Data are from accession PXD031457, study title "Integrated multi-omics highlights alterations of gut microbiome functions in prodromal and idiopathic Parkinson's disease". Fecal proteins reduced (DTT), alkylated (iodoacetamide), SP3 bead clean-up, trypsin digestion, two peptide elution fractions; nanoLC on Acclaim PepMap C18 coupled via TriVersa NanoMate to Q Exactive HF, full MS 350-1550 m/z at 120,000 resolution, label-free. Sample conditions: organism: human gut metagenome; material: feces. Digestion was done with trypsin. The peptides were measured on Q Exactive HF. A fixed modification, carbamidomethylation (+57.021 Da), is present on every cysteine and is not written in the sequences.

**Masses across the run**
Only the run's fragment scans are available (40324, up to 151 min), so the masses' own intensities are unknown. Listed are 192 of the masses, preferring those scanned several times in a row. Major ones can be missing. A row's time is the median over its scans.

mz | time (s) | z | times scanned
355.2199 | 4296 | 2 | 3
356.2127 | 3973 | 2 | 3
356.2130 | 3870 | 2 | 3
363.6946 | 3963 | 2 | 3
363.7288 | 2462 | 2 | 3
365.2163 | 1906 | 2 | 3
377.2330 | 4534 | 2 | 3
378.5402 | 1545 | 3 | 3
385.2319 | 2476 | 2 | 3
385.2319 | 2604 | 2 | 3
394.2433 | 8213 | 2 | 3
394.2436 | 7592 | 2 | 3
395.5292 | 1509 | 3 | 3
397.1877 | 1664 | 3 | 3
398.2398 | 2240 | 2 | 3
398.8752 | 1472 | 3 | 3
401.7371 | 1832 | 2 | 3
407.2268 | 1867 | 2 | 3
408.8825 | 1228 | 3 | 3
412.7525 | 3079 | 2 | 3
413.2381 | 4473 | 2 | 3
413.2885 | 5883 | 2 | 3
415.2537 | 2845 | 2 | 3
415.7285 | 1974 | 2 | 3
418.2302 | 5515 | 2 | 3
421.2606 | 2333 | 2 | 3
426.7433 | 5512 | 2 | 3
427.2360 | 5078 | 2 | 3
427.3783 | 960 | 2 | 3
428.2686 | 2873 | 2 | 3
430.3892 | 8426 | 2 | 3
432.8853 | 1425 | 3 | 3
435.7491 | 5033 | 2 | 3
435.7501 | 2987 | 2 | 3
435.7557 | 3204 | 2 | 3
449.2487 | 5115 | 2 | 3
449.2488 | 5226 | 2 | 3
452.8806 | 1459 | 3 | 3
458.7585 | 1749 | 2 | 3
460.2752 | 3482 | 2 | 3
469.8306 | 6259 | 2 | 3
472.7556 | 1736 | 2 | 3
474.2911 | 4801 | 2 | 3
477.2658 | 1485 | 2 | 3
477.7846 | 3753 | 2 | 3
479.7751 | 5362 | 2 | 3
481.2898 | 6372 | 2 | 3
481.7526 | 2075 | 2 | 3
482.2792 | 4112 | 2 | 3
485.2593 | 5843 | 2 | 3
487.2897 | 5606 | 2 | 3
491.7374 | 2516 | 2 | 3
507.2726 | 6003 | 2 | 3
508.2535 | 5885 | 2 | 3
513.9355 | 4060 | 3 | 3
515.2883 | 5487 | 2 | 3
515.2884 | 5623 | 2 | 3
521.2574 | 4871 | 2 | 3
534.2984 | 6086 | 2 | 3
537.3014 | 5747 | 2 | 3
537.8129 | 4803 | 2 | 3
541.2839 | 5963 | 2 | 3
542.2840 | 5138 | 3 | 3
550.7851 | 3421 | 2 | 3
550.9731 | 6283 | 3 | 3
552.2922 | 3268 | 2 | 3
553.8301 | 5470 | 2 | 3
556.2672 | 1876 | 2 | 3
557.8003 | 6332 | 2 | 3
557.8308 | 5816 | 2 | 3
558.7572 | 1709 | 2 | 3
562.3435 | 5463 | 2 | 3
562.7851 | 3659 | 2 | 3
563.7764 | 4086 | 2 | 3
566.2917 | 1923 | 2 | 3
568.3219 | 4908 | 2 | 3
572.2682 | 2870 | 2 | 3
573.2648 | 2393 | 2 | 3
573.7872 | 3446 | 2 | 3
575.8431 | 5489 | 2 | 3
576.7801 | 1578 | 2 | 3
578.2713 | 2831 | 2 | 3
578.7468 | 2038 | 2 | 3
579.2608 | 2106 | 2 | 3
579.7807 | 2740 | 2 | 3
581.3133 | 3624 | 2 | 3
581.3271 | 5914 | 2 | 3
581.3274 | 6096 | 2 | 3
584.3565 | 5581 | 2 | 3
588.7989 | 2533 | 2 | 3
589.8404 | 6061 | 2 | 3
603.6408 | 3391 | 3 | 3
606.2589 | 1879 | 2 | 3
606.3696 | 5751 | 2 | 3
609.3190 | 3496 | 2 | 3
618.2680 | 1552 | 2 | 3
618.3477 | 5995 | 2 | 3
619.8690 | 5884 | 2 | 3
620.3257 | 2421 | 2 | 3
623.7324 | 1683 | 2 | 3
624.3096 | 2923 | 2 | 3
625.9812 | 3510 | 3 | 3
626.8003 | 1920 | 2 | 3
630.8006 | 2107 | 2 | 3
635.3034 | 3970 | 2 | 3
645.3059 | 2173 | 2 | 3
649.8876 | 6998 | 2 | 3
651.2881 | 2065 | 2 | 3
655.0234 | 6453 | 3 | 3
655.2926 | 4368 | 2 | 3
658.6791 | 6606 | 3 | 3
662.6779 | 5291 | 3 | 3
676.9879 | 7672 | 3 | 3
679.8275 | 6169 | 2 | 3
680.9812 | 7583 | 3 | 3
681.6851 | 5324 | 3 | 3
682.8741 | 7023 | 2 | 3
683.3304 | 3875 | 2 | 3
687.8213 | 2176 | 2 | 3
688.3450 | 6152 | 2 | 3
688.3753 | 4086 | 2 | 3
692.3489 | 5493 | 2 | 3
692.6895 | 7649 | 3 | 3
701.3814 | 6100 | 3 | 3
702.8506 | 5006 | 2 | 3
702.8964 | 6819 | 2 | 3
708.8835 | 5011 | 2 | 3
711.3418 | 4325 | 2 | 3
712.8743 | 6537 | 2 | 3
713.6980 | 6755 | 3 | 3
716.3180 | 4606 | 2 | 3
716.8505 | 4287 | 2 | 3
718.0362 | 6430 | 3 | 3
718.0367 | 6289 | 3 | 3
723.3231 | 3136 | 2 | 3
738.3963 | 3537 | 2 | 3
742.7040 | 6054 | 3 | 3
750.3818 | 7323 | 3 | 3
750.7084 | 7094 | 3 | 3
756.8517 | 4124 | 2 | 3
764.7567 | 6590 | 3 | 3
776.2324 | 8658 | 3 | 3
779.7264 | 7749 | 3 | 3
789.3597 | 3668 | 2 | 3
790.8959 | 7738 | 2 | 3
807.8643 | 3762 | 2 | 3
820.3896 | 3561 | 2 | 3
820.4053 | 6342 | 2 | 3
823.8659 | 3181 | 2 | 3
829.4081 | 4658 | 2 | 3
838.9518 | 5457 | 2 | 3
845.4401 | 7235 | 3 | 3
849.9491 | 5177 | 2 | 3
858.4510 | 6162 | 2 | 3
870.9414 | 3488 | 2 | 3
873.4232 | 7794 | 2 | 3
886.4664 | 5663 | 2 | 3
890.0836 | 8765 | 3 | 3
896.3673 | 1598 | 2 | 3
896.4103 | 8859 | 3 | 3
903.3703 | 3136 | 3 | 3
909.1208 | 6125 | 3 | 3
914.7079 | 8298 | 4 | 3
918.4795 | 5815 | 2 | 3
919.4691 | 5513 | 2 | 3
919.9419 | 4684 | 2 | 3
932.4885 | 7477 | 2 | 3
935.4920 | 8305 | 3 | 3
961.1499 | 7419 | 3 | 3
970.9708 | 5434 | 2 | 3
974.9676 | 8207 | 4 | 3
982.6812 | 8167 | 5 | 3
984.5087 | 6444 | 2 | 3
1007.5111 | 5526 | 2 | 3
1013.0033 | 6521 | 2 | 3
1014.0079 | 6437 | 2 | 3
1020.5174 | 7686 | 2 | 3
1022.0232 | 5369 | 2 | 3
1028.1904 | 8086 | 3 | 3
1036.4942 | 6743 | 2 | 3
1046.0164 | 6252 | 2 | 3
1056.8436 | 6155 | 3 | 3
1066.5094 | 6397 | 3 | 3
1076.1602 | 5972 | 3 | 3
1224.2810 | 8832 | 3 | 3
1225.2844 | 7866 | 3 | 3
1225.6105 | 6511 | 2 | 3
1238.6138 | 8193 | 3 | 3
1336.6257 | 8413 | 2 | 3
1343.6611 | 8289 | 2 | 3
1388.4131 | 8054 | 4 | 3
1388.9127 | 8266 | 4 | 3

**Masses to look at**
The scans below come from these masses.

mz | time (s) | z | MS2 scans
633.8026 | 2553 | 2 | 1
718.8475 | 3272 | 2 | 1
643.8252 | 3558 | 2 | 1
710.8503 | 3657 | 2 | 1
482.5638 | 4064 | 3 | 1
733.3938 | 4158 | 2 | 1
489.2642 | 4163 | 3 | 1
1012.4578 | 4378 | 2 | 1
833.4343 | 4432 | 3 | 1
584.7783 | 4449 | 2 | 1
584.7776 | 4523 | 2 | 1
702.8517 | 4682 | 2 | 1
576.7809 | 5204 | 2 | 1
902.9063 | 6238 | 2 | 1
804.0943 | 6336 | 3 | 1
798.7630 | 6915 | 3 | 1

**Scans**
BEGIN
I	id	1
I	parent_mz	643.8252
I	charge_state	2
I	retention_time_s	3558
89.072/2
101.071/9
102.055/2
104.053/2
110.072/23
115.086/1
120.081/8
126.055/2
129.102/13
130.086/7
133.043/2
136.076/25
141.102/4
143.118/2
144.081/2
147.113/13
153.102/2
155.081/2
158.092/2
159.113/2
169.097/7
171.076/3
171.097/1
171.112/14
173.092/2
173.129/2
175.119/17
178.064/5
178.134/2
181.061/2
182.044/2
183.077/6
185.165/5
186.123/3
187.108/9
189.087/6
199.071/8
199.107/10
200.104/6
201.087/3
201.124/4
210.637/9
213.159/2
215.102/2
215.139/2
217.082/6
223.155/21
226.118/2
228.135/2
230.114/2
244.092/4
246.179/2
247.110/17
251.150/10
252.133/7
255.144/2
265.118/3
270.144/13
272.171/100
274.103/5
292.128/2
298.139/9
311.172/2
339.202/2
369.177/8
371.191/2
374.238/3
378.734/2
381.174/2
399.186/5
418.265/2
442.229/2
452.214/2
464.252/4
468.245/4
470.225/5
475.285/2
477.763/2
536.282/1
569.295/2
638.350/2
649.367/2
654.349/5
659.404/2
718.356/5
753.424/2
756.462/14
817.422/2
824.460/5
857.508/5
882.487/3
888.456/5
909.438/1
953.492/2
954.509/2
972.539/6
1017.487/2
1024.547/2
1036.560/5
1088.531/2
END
Annotated peaks: {"175.119": "y1+", "272.171": "y2+", "718.356": "y6+", "817.422": "y7+", "888.456": "y8+", "1017.487": "y9+", "1088.531": "y10+", "199.107": "b2+", "270.144": "b3+", "399.186": "b4+", "470.225": "b5+", "569.295": "b6+", "158.092": "y1-NH3+", "255.144": "y2-NH3+", "654.349": "y6-CH4SO+", "753.424": "y7-CH4SO+", "824.460": "y8-CH4SO+", "953.492": "y9-CH4SO+", "1024.547": "y10-CH4SO+", "252.133": "b3-H2O+", "381.174": "b4-H2O+", "452.214": "b5-H2O+", "171.112": "a2+", "371.191": "a4+", "442.229": "a5+", "298.139": "int PAE", "369.177": "int PAEA", "468.245": "int PAEAV", "102.055": "E immonium", "104.053": "M immonium", "954.509": "y9-CH4SO+ 13C"}
First choice: TPAEAVAM[+15.9949]IDPR - high
Further peaks fit a co-eluting peptide: HIGEVLYTQVK, 2+, precursor 643.86. Ions: y1+ 147.113, y2+ 246.179, b2+ 251.150, y3+ 374.238, y4+ 475.285, b5+ 536.282, y5+ 638.350, b6+ 649.367, y9+ 1036.560

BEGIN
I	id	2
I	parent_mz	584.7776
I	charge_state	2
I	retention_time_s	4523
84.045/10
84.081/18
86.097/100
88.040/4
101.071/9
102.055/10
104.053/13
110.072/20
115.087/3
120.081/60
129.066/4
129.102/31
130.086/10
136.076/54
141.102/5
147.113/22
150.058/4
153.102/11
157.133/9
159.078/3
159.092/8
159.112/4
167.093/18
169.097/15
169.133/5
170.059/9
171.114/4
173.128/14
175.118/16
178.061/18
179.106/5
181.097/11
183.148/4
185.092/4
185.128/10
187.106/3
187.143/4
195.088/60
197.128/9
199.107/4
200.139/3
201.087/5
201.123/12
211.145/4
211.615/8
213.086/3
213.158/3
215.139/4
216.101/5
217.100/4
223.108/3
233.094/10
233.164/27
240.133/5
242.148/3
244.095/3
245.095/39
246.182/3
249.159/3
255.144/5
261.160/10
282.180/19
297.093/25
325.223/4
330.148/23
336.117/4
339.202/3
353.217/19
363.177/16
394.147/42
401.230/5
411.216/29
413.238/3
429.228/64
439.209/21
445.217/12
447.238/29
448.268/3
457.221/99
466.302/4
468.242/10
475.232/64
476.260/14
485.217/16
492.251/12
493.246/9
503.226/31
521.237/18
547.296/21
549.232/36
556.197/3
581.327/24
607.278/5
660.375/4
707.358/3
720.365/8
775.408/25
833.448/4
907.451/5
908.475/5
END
Annotated peaks: {"150.058": "y1+", "297.093": "y2+", "394.147": "y3+", "195.088": "b2+", "363.177": "b4+", "476.260": "b5+", "547.296": "b6+", "660.375": "b7+", "775.408": "b8+", "233.094": "y2-CH4SO+", "330.148": "y3-CH4SO+", "167.093": "a2+", "448.268": "a5+", "282.180": "int PAL", "353.217": "int PALA", "413.238": "int LALD", "466.302": "int PALAL", "581.327": "int PALALD", "86.097": "L/I immonium", "88.040": "D immonium", "104.053": "M immonium", "110.072": "H immonium"}
First choice: GHPALALDPM[+15.9949]M - fairly high

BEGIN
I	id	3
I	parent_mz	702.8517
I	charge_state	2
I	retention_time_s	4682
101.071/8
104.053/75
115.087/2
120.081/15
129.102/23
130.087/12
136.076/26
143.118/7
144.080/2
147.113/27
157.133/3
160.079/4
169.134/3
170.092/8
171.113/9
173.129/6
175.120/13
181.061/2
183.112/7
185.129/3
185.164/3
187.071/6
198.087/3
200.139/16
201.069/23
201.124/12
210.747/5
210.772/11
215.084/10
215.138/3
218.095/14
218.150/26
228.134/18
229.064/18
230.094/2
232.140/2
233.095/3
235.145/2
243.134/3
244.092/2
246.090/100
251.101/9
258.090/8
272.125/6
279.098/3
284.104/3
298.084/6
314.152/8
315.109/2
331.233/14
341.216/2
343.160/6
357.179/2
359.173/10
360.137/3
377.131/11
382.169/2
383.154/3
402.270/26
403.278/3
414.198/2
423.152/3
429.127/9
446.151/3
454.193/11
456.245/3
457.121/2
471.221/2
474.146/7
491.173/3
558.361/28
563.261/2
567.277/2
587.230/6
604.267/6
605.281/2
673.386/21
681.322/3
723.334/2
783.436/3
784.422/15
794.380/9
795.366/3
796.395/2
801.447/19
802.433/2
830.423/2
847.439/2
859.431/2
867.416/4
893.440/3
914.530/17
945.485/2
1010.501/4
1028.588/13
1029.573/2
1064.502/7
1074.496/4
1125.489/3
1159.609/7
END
Annotated peaks: {"147.113": "y1+", "218.150": "y2+", "331.233": "y3+", "402.270": "y4+", "558.361": "y6+", "673.386": "y7+", "801.447": "y8+", "914.530": "y9+", "1159.609": "y11+", "246.090": "b2+", "377.131": "b3+", "491.173": "b4+", "129.102": "y1-H2O+", "130.087": "y1-NH3+", "200.139": "y2-H2O+", "201.124": "y2-NH3+", "783.436": "y8-H2O+", "784.422": "y8-NH3+", "229.064": "b2-NH3+", "474.146": "b4-NH3+", "587.230": "b5-NH3+", "218.095": "a2+", "143.118": "int VA-CO", "157.133": "int AL-CO", "171.113": "int VA", "185.129": "int AL", "228.134": "int NL", "244.092": "int QD", "272.125": "int DGV", "341.216": "int GVAL", "343.160": "int DGVA", "357.179": "int LQD", "359.173": "int MNL", "360.137": "int NMN", "414.198": "int LQDG", "471.221": "int NLQD", "101.071": "Q immonium", "104.053": "M immonium", "403.278": "y4+ 13C"}
First choice: MNMNLQDGVALAK - high

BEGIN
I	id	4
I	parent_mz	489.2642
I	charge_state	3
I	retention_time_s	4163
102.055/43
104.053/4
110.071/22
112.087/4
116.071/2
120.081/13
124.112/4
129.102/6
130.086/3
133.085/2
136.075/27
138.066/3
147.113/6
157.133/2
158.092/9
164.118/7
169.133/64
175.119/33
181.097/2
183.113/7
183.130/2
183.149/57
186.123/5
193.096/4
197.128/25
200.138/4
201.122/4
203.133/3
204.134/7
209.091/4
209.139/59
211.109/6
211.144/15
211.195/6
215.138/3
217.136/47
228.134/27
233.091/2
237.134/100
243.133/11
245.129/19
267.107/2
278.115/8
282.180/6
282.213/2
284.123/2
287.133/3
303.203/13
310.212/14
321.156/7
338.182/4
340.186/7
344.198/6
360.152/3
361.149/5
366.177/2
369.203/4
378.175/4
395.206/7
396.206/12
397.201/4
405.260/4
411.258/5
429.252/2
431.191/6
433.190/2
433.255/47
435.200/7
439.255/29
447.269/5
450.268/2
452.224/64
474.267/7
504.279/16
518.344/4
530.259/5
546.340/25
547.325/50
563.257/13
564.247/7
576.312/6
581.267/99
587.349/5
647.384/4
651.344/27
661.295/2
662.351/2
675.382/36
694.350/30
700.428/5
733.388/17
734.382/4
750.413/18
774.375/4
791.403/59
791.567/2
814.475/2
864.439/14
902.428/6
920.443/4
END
Annotated peaks: {"175.119": "y1+", "338.182": "y2+", "395.206": "y3+", "452.224": "y4+", "581.267": "y5+", "694.350": "y6+", "791.403": "y7+", "396.206": "y7++", "920.443": "y8+", "237.134": "b2+", "433.255": "b4+", "546.340": "b5+", "675.382": "b6+", "158.092": "y1-NH3+", "321.156": "y2-NH3+", "378.175": "y3-NH3+", "435.200": "y4-NH3+", "563.257": "y5-H2O+", "774.375": "y7-NH3+", "902.428": "y8-H2O+", "209.139": "a2+", "405.260": "a4+", "518.344": "a5+", "647.384": "a6+", "733.388": "precursor++", "169.133": "int VP-CO", "183.149": "int PI-CO", "197.128": "int VP", "211.144": "int PI", "215.138": "int IE-CO", "243.133": "int IE", "278.115": "int GGY", "310.212": "int PVI", "340.186": "int IEP", "439.255": "int PVIE", "102.055": "E immonium", "110.071": "H immonium", "112.087": "R-NH3 immonium", "136.075": "Y immonium"}
First choice: HVPVIEPIEGGYR - high

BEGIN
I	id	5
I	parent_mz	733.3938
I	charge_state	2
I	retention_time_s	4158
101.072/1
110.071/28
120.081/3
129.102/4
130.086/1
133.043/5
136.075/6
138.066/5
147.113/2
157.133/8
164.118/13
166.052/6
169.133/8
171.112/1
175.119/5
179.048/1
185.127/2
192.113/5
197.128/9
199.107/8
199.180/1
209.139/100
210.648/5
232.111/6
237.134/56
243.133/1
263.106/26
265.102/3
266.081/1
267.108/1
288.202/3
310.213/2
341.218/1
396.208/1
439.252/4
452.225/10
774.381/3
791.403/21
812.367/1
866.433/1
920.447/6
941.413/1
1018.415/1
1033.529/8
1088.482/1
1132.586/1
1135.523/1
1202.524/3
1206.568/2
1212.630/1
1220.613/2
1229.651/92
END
The same neutral mass as scan 4, in a different charge state and at about the same time. The peaks in common include scan 4's b2+, y1+, y4+, y7+, y7++ and y8+.
Annotated peaks: {"175.119": "y1+", "452.225": "y4+", "791.403": "y7+", "396.208": "y7++", "920.447": "y8+", "1033.529": "y9+", "1229.651": "y11+", "237.134": "b2+", "774.381": "y7-NH3+", "1212.630": "y11-NH3+", "209.139": "a2+", "169.133": "int VP-CO", "197.128": "int VP", "243.133": "int IE", "310.213": "int PVI", "439.252": "int PVIE", "110.071": "H immonium", "136.075": "Y immonium"}
First choice: HVPVIEPIEGGYR - high

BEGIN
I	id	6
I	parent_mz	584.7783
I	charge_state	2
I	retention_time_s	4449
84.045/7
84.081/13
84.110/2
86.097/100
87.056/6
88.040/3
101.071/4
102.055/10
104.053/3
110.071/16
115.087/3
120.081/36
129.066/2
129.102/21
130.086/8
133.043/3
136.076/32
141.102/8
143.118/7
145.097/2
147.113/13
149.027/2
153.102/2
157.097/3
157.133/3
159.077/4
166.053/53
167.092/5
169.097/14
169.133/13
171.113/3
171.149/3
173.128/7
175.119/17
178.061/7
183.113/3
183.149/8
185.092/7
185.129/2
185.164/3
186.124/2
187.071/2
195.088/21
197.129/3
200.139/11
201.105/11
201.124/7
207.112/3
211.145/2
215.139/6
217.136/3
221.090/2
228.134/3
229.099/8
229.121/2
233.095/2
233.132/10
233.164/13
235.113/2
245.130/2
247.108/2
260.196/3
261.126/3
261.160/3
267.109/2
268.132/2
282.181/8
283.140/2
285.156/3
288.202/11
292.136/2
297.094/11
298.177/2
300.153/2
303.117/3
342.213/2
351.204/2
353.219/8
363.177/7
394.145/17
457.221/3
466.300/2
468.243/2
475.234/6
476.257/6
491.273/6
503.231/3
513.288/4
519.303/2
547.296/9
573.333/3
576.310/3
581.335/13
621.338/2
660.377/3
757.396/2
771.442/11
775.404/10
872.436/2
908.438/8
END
The same precursor as scan 2. A modification may sit on another residue here, which would move the fragments between the two sites. The peaks in common include scan 2's b2+, b4+, b5+, b6+, b7+, b8+, y2+ and y3+.
Annotated peaks: {"166.053": "y1+", "297.094": "y2+", "394.145": "y3+", "195.088": "b2+", "292.136": "b3+", "363.177": "b4+", "476.257": "b5+", "547.296": "b6+", "660.377": "b7+", "775.404": "b8+", "102.055": "y1-CH4SO+", "233.095": "y2-CH4SO+", "757.396": "b8-H2O+", "167.092": "a2+", "519.303": "a6+", "282.181": "int PAL", "300.153": "int ALD", "353.219": "int PALA", "466.300": "int PALAL", "581.335": "int PALALD", "86.097": "L/I immonium", "88.040": "D immonium", "104.053": "M immonium", "110.071": "H immonium"}
First choice: GHPALALDPMM[+15.9949] - fairly high

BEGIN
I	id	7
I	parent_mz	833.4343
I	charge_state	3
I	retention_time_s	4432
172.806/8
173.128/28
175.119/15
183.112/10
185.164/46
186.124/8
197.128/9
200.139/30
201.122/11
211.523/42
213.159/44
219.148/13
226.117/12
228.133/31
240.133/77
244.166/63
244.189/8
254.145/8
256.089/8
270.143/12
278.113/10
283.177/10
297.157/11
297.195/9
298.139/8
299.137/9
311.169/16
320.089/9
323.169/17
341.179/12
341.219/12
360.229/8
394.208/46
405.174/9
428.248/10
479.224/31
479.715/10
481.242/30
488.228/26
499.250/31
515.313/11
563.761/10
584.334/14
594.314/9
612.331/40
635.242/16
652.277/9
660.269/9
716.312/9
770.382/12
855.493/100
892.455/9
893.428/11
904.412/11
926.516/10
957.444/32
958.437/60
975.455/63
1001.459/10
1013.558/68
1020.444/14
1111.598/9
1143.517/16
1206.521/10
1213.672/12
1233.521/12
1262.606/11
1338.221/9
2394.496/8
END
Annotated peaks: {"244.166": "y2+", "515.313": "y5+", "855.493": "y9+", "926.516": "y10+", "1013.558": "y11+", "1213.672": "y13+", "228.133": "b2+", "341.219": "b3+", "428.248": "b4+", "904.412": "b9+", "975.455": "b10+", "1143.517": "b12+", "716.312": "b7-NH3+", "957.444": "b10-H2O+", "958.437": "b10-NH3+", "200.139": "a2+", "240.133": "int APA", "311.169": "int APAA", "341.179": "int PAAT", "405.174": "int LSGM[+15.9949]", "499.250": "int PAATTG"}
First choice: QVLSGM[+15.9949]TGNAPAAATVSAPAATTGIPK - fairly high

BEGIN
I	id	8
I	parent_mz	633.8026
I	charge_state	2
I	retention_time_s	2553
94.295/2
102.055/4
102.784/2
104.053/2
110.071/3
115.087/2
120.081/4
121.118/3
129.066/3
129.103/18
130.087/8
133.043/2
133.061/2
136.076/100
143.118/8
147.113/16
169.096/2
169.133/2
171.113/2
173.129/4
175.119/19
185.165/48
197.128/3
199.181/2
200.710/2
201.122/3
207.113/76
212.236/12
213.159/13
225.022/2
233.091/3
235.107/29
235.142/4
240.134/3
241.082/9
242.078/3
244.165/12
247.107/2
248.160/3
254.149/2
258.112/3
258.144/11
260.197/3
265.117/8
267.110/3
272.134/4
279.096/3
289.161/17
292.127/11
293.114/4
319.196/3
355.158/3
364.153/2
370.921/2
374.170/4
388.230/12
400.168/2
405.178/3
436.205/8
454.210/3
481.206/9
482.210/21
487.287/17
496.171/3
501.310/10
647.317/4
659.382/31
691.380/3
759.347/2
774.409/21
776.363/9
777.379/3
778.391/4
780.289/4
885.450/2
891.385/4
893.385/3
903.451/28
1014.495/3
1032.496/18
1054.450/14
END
Annotated peaks: {"175.119": "y1+", "289.161": "y2+", "388.230": "y3+", "501.310": "y4+", "659.382": "y6+", "774.409": "y7+", "903.451": "y8+", "1032.496": "y9+", "235.107": "b2+", "364.153": "b3+", "272.134": "y2-NH3+", "885.450": "y8-H2O+", "207.113": "a2+", "185.165": "int LV-CO", "213.159": "int LV", "265.117": "int YE-CO", "293.114": "int YE", "102.055": "E immonium", "136.076": "Y immonium"}
First choice: AYEEDGTLVNR - high

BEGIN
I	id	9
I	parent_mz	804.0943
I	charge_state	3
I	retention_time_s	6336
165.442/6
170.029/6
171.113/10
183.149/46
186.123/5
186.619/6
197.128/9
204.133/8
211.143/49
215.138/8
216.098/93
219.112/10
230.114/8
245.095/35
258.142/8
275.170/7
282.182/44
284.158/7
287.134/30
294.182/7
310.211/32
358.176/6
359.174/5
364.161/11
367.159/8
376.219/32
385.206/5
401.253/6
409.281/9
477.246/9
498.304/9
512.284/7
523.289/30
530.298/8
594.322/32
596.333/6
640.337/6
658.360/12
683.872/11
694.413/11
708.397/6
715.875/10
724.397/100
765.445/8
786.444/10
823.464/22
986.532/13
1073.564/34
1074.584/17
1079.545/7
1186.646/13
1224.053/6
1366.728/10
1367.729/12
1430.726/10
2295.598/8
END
Annotated peaks: {"498.304": "y4+", "724.397": "y6+", "823.464": "y7+", "986.532": "y8+", "1073.564": "y9+", "1186.646": "y10+", "1430.726": "y12+", "715.875": "y12++", "216.098": "b2+", "287.134": "b3+", "596.333": "b6+", "1366.728": "y12-CH4SO+", "683.872": "y12-CH4SO++", "367.159": "b4-NH3+", "282.182": "int API", "310.211": "int PIV", "358.176": "int PM[+15.9949]L", "364.161": "int PEH", "385.206": "int VGLD", "409.281": "int PIVV", "477.246": "int PEHI", "1074.584": "y9+ 13C", "1367.729": "y12-CH4SO+ 13C"}
First choice: TNAPIVVGLDPM[+15.9949]LSYVPEHITK - fairly high

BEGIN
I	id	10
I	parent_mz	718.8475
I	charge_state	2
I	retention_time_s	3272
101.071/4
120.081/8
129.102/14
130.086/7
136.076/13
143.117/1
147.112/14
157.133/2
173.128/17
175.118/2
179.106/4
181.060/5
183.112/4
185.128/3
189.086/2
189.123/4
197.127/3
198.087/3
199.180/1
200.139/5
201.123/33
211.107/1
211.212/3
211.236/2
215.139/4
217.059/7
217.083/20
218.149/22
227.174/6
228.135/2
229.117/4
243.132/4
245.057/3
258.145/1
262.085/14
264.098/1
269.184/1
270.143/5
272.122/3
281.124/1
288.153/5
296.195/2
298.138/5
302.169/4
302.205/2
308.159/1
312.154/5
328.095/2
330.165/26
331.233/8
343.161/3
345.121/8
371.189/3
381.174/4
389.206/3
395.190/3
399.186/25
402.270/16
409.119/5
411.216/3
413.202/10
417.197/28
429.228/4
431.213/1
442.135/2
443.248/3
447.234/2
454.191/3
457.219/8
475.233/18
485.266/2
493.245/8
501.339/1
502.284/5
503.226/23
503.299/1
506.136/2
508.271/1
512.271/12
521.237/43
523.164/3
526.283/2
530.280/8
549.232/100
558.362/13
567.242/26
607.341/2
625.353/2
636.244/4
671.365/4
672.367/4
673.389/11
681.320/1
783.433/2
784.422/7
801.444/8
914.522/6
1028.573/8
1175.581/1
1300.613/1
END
Against scan 3, the neutral mass is about 31.99 Da heavier. Recurring here: that scan's y1+, y2+, y3+, y4+, y6+, y7+, y8+ and y9+. Shifted by that mass: that scan's b3+ to 409.119, b4+ to 523.164.
Annotated peaks: {"147.112": "y1+", "218.149": "y2+", "331.233": "y3+", "402.270": "y4+", "501.339": "y5+", "558.362": "y6+", "673.389": "y7+", "801.444": "y8+", "914.522": "y9+", "1028.573": "y10+", "262.085": "b2+", "409.119": "b3+", "523.164": "b4+", "636.244": "b5+", "129.102": "y1-H2O+", "130.086": "y1-NH3+", "200.139": "y2-H2O+", "201.123": "y2-NH3+", "783.433": "y8-H2O+", "784.422": "y8-NH3+", "198.087": "b2-CH4SO+", "245.057": "b2-NH3+", "345.121": "b3-CH4SO+", "506.136": "b4-NH3+", "228.135": "int GVA", "272.122": "int DGV", "343.161": "int DGVA", "503.226": "int M[+15.9949]NLQ", "101.071": "Q immonium"}
First choice: M[+15.9949]NM[+15.9949]NLQDGVALAK - high

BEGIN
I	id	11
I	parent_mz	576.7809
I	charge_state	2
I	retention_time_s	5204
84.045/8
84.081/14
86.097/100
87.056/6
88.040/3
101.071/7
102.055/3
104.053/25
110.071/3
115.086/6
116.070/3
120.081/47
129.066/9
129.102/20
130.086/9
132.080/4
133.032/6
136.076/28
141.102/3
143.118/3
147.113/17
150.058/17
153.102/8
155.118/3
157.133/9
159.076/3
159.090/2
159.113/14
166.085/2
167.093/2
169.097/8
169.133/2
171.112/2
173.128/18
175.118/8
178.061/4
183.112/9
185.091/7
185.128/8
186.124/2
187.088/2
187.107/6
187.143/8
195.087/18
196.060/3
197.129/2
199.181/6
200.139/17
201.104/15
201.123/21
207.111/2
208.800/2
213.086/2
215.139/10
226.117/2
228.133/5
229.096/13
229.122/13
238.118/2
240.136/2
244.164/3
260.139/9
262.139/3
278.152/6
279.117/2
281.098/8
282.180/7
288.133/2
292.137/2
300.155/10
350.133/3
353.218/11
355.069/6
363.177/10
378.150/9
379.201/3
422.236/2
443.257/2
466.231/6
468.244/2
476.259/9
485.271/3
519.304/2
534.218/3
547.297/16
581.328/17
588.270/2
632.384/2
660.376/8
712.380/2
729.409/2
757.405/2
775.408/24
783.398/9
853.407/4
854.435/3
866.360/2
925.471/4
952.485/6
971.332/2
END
Against scan 2, this peptide measures about 15.99 Da lighter. Shared peaks include scan 2's b2+, b4+, b5+, b6+, b7+, b8+ and y1+. Moved by the same mass: scan 2's y2+ to 281.098, y3+ to 378.150.
Annotated peaks: {"150.058": "y1+", "281.098": "y2+", "378.150": "y3+", "195.087": "b2+", "292.137": "b3+", "363.177": "b4+", "476.259": "b5+", "547.297": "b6+", "660.376": "b7+", "775.408": "b8+", "757.405": "b8-H2O+", "379.201": "b8-H2O++", "167.093": "a2+", "519.304": "a6+", "632.384": "a7+", "282.180": "int PAL", "300.155": "int ALD", "353.218": "int PALA", "581.328": "int PALALD", "86.097": "L/I immonium", "88.040": "D immonium", "104.053": "M immonium", "110.071": "H immonium"}
First choice: GHPALALDPMM - high

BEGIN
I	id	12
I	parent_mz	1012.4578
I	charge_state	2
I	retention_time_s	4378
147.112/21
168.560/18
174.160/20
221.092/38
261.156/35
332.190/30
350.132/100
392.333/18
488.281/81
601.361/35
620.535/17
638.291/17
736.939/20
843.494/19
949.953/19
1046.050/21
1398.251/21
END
Annotated peaks: {"147.112": "y1+", "261.156": "y2+", "332.190": "y3+", "488.281": "y5+", "601.361": "y6+", "221.092": "b2+", "350.132": "b3+"}
First choice: YGEYYN[+0.9840]GSNGM[+15.9949]GIIGVANK - low; or YGEYYNGSN[+0.9840]GM[+15.9949]GIIGVANK - very low

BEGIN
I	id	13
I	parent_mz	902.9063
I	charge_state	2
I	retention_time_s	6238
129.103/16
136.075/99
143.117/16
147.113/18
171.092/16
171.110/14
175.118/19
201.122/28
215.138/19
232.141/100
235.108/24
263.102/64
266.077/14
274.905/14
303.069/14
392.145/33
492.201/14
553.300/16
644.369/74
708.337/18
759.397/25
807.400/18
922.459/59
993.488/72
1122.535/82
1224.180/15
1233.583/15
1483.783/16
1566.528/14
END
Annotated peaks: {"175.118": "y1+", "232.141": "y2+", "644.369": "y6+", "759.397": "y7+", "922.459": "y8+", "993.488": "y9+", "1122.535": "y10+", "263.102": "b2+", "392.145": "b3+", "1233.583": "y11-NH3+", "235.108": "a2+", "492.201": "int YQEA", "136.075": "Y immonium"}
First choice: FDEYQEAYDALLDGR - high

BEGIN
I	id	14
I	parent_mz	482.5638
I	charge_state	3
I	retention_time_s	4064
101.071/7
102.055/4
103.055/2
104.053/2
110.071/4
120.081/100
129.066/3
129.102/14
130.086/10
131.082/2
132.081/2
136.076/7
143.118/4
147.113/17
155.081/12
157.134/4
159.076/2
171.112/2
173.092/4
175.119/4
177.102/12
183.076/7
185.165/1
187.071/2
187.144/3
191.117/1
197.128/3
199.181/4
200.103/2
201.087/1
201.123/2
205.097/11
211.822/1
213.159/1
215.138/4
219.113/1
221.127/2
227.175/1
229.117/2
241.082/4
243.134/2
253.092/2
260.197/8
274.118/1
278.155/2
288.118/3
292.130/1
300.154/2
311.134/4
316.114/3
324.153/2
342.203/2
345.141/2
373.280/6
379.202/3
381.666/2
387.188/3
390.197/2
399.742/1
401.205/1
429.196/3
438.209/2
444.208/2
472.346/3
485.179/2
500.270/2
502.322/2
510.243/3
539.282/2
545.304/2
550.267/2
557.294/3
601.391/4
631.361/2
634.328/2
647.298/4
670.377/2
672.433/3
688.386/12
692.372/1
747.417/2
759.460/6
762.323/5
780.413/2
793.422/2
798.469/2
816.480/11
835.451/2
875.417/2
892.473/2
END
Annotated peaks: {"147.113": "y1+", "278.155": "y2+", "379.202": "y3+", "510.243": "y4+", "647.298": "y5+", "324.153": "y5++", "762.323": "y6+", "381.666": "y6++", "875.417": "y7+", "438.209": "y7++", "201.087": "b2+", "129.102": "y1-H2O+", "130.086": "y1-NH3+", "429.196": "y7-H2O++", "550.267": "y9-H2O++", "183.076": "b2-H2O+", "311.134": "b3-H2O+", "102.055": "a1+", "173.092": "a2+", "101.071": "Q immonium", "104.053": "M immonium", "110.071": "H immonium"}
First choice: EAQELIDHMTMK - high

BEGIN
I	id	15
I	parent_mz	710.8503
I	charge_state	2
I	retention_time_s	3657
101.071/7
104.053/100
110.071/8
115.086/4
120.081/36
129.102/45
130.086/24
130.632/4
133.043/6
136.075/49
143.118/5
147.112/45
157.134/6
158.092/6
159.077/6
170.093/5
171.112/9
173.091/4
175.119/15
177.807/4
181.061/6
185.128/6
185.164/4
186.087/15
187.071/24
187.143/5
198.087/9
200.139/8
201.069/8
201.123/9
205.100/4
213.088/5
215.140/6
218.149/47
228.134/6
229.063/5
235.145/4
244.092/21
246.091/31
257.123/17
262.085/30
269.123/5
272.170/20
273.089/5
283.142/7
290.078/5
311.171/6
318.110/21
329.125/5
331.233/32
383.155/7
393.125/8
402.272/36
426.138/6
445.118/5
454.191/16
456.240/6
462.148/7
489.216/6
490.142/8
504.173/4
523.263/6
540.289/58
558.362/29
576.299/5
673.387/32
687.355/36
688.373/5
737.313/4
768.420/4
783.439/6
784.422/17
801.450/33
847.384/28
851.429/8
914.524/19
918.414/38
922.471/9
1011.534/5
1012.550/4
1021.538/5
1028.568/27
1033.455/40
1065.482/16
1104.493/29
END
Compared with scan 10, the neutral mass is about 15.99 Da lighter. Shared peaks include scan 10's y2+, y3+, y4+, y6+, y7+, y8+, y9+ and y10+. Shifted by that mass: that scan's b2+ to 246.091, b3+ to 393.125.
Annotated peaks: {"147.112": "y1+", "218.149": "y2+", "331.233": "y3+", "402.272": "y4+", "558.362": "y6+", "673.387": "y7+", "801.450": "y8+", "914.524": "y9+", "1028.568": "y10+", "246.091": "b2+", "393.125": "b3+", "129.102": "y1-H2O+", "130.086": "y1-NH3+", "200.139": "y2-H2O+", "201.123": "y2-NH3+", "783.439": "y8-H2O+", "784.422": "y8-NH3+", "1011.534": "y10-NH3+", "229.063": "b2-NH3+", "329.125": "b3-CH4SO+", "490.142": "b4-NH3+", "228.134": "int GVA", "489.216": "int NM[+15.9949]NL", "101.071": "Q immonium", "104.053": "M immonium", "1012.550": "y10-NH3+ 13C"}
First choice: MNM[+15.9949]NLQDGVALAK - fairly high; or M[+15.9949]NMNLQDGVALAK - very low

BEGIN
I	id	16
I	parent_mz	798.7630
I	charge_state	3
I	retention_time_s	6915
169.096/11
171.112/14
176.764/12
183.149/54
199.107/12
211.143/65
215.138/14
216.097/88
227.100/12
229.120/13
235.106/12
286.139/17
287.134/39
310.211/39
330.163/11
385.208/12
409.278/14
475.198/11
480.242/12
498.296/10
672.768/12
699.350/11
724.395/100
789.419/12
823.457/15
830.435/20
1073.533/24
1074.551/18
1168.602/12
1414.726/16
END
Relative to scan 9, this peptide measures about 15.99 Da lighter. Recurring here: that scan's b2+, b3+, y4+, y6+ and y7+. Moved by the same mass: scan 9's y12+ to 1414.726.
Annotated peaks: {"498.296": "y4+", "724.395": "y6+", "823.457": "y7+", "1073.533": "y9+", "1414.726": "y12+", "216.097": "b2+", "287.134": "b3+", "1168.602": "y10-H2O+", "699.350": "y12-NH3++", "480.242": "b5-NH3+", "169.096": "int AP", "171.112": "int GL", "183.149": "int PI-CO", "199.107": "int PE-CO", "211.143": "int PI", "215.138": "int IT", "227.100": "int PE", "229.120": "int LD", "286.139": "int GLD", "310.211": "int PIV", "385.208": "int VGLD", "409.278": "int PIVV", "1074.551": "y9+ 13C"}
First choice: TNAPIVVGLDPMLSYVPEHITK - fairly high

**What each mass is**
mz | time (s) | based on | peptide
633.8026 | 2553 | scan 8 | AYEEDGTLVNR
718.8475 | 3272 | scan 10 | M[+15.9949]NM[+15.9949]NLQDGVALAK
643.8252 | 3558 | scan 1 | TPAEAVAM[+15.9949]IDPR
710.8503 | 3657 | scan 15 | MNM[+15.9949]NLQDGVALAK (site uncertain)
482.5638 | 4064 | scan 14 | EAQELIDHMTMK
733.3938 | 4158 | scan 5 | HVPVIEPIEGGYR
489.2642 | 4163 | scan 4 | HVPVIEPIEGGYR
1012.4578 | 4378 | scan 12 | YGEYYN[+0.9840]GSNGM[+15.9949]GIIGVANK (uncertain)
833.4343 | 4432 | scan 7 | QVLSGM[+15.9949]TGNAPAAATVSAPAATTGIPK
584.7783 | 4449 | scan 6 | GHPALALDPMM[+15.9949]
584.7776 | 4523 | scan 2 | GHPALALDPM[+15.9949]M
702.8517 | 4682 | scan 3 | MNMNLQDGVALAK
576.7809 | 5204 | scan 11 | GHPALALDPMM
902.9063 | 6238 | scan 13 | FDEYQEAYDALLDGR
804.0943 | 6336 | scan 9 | TNAPIVVGLDPM[+15.9949]LSYVPEHITK
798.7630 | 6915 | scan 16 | TNAPIVVGLDPMLSYVPEHITK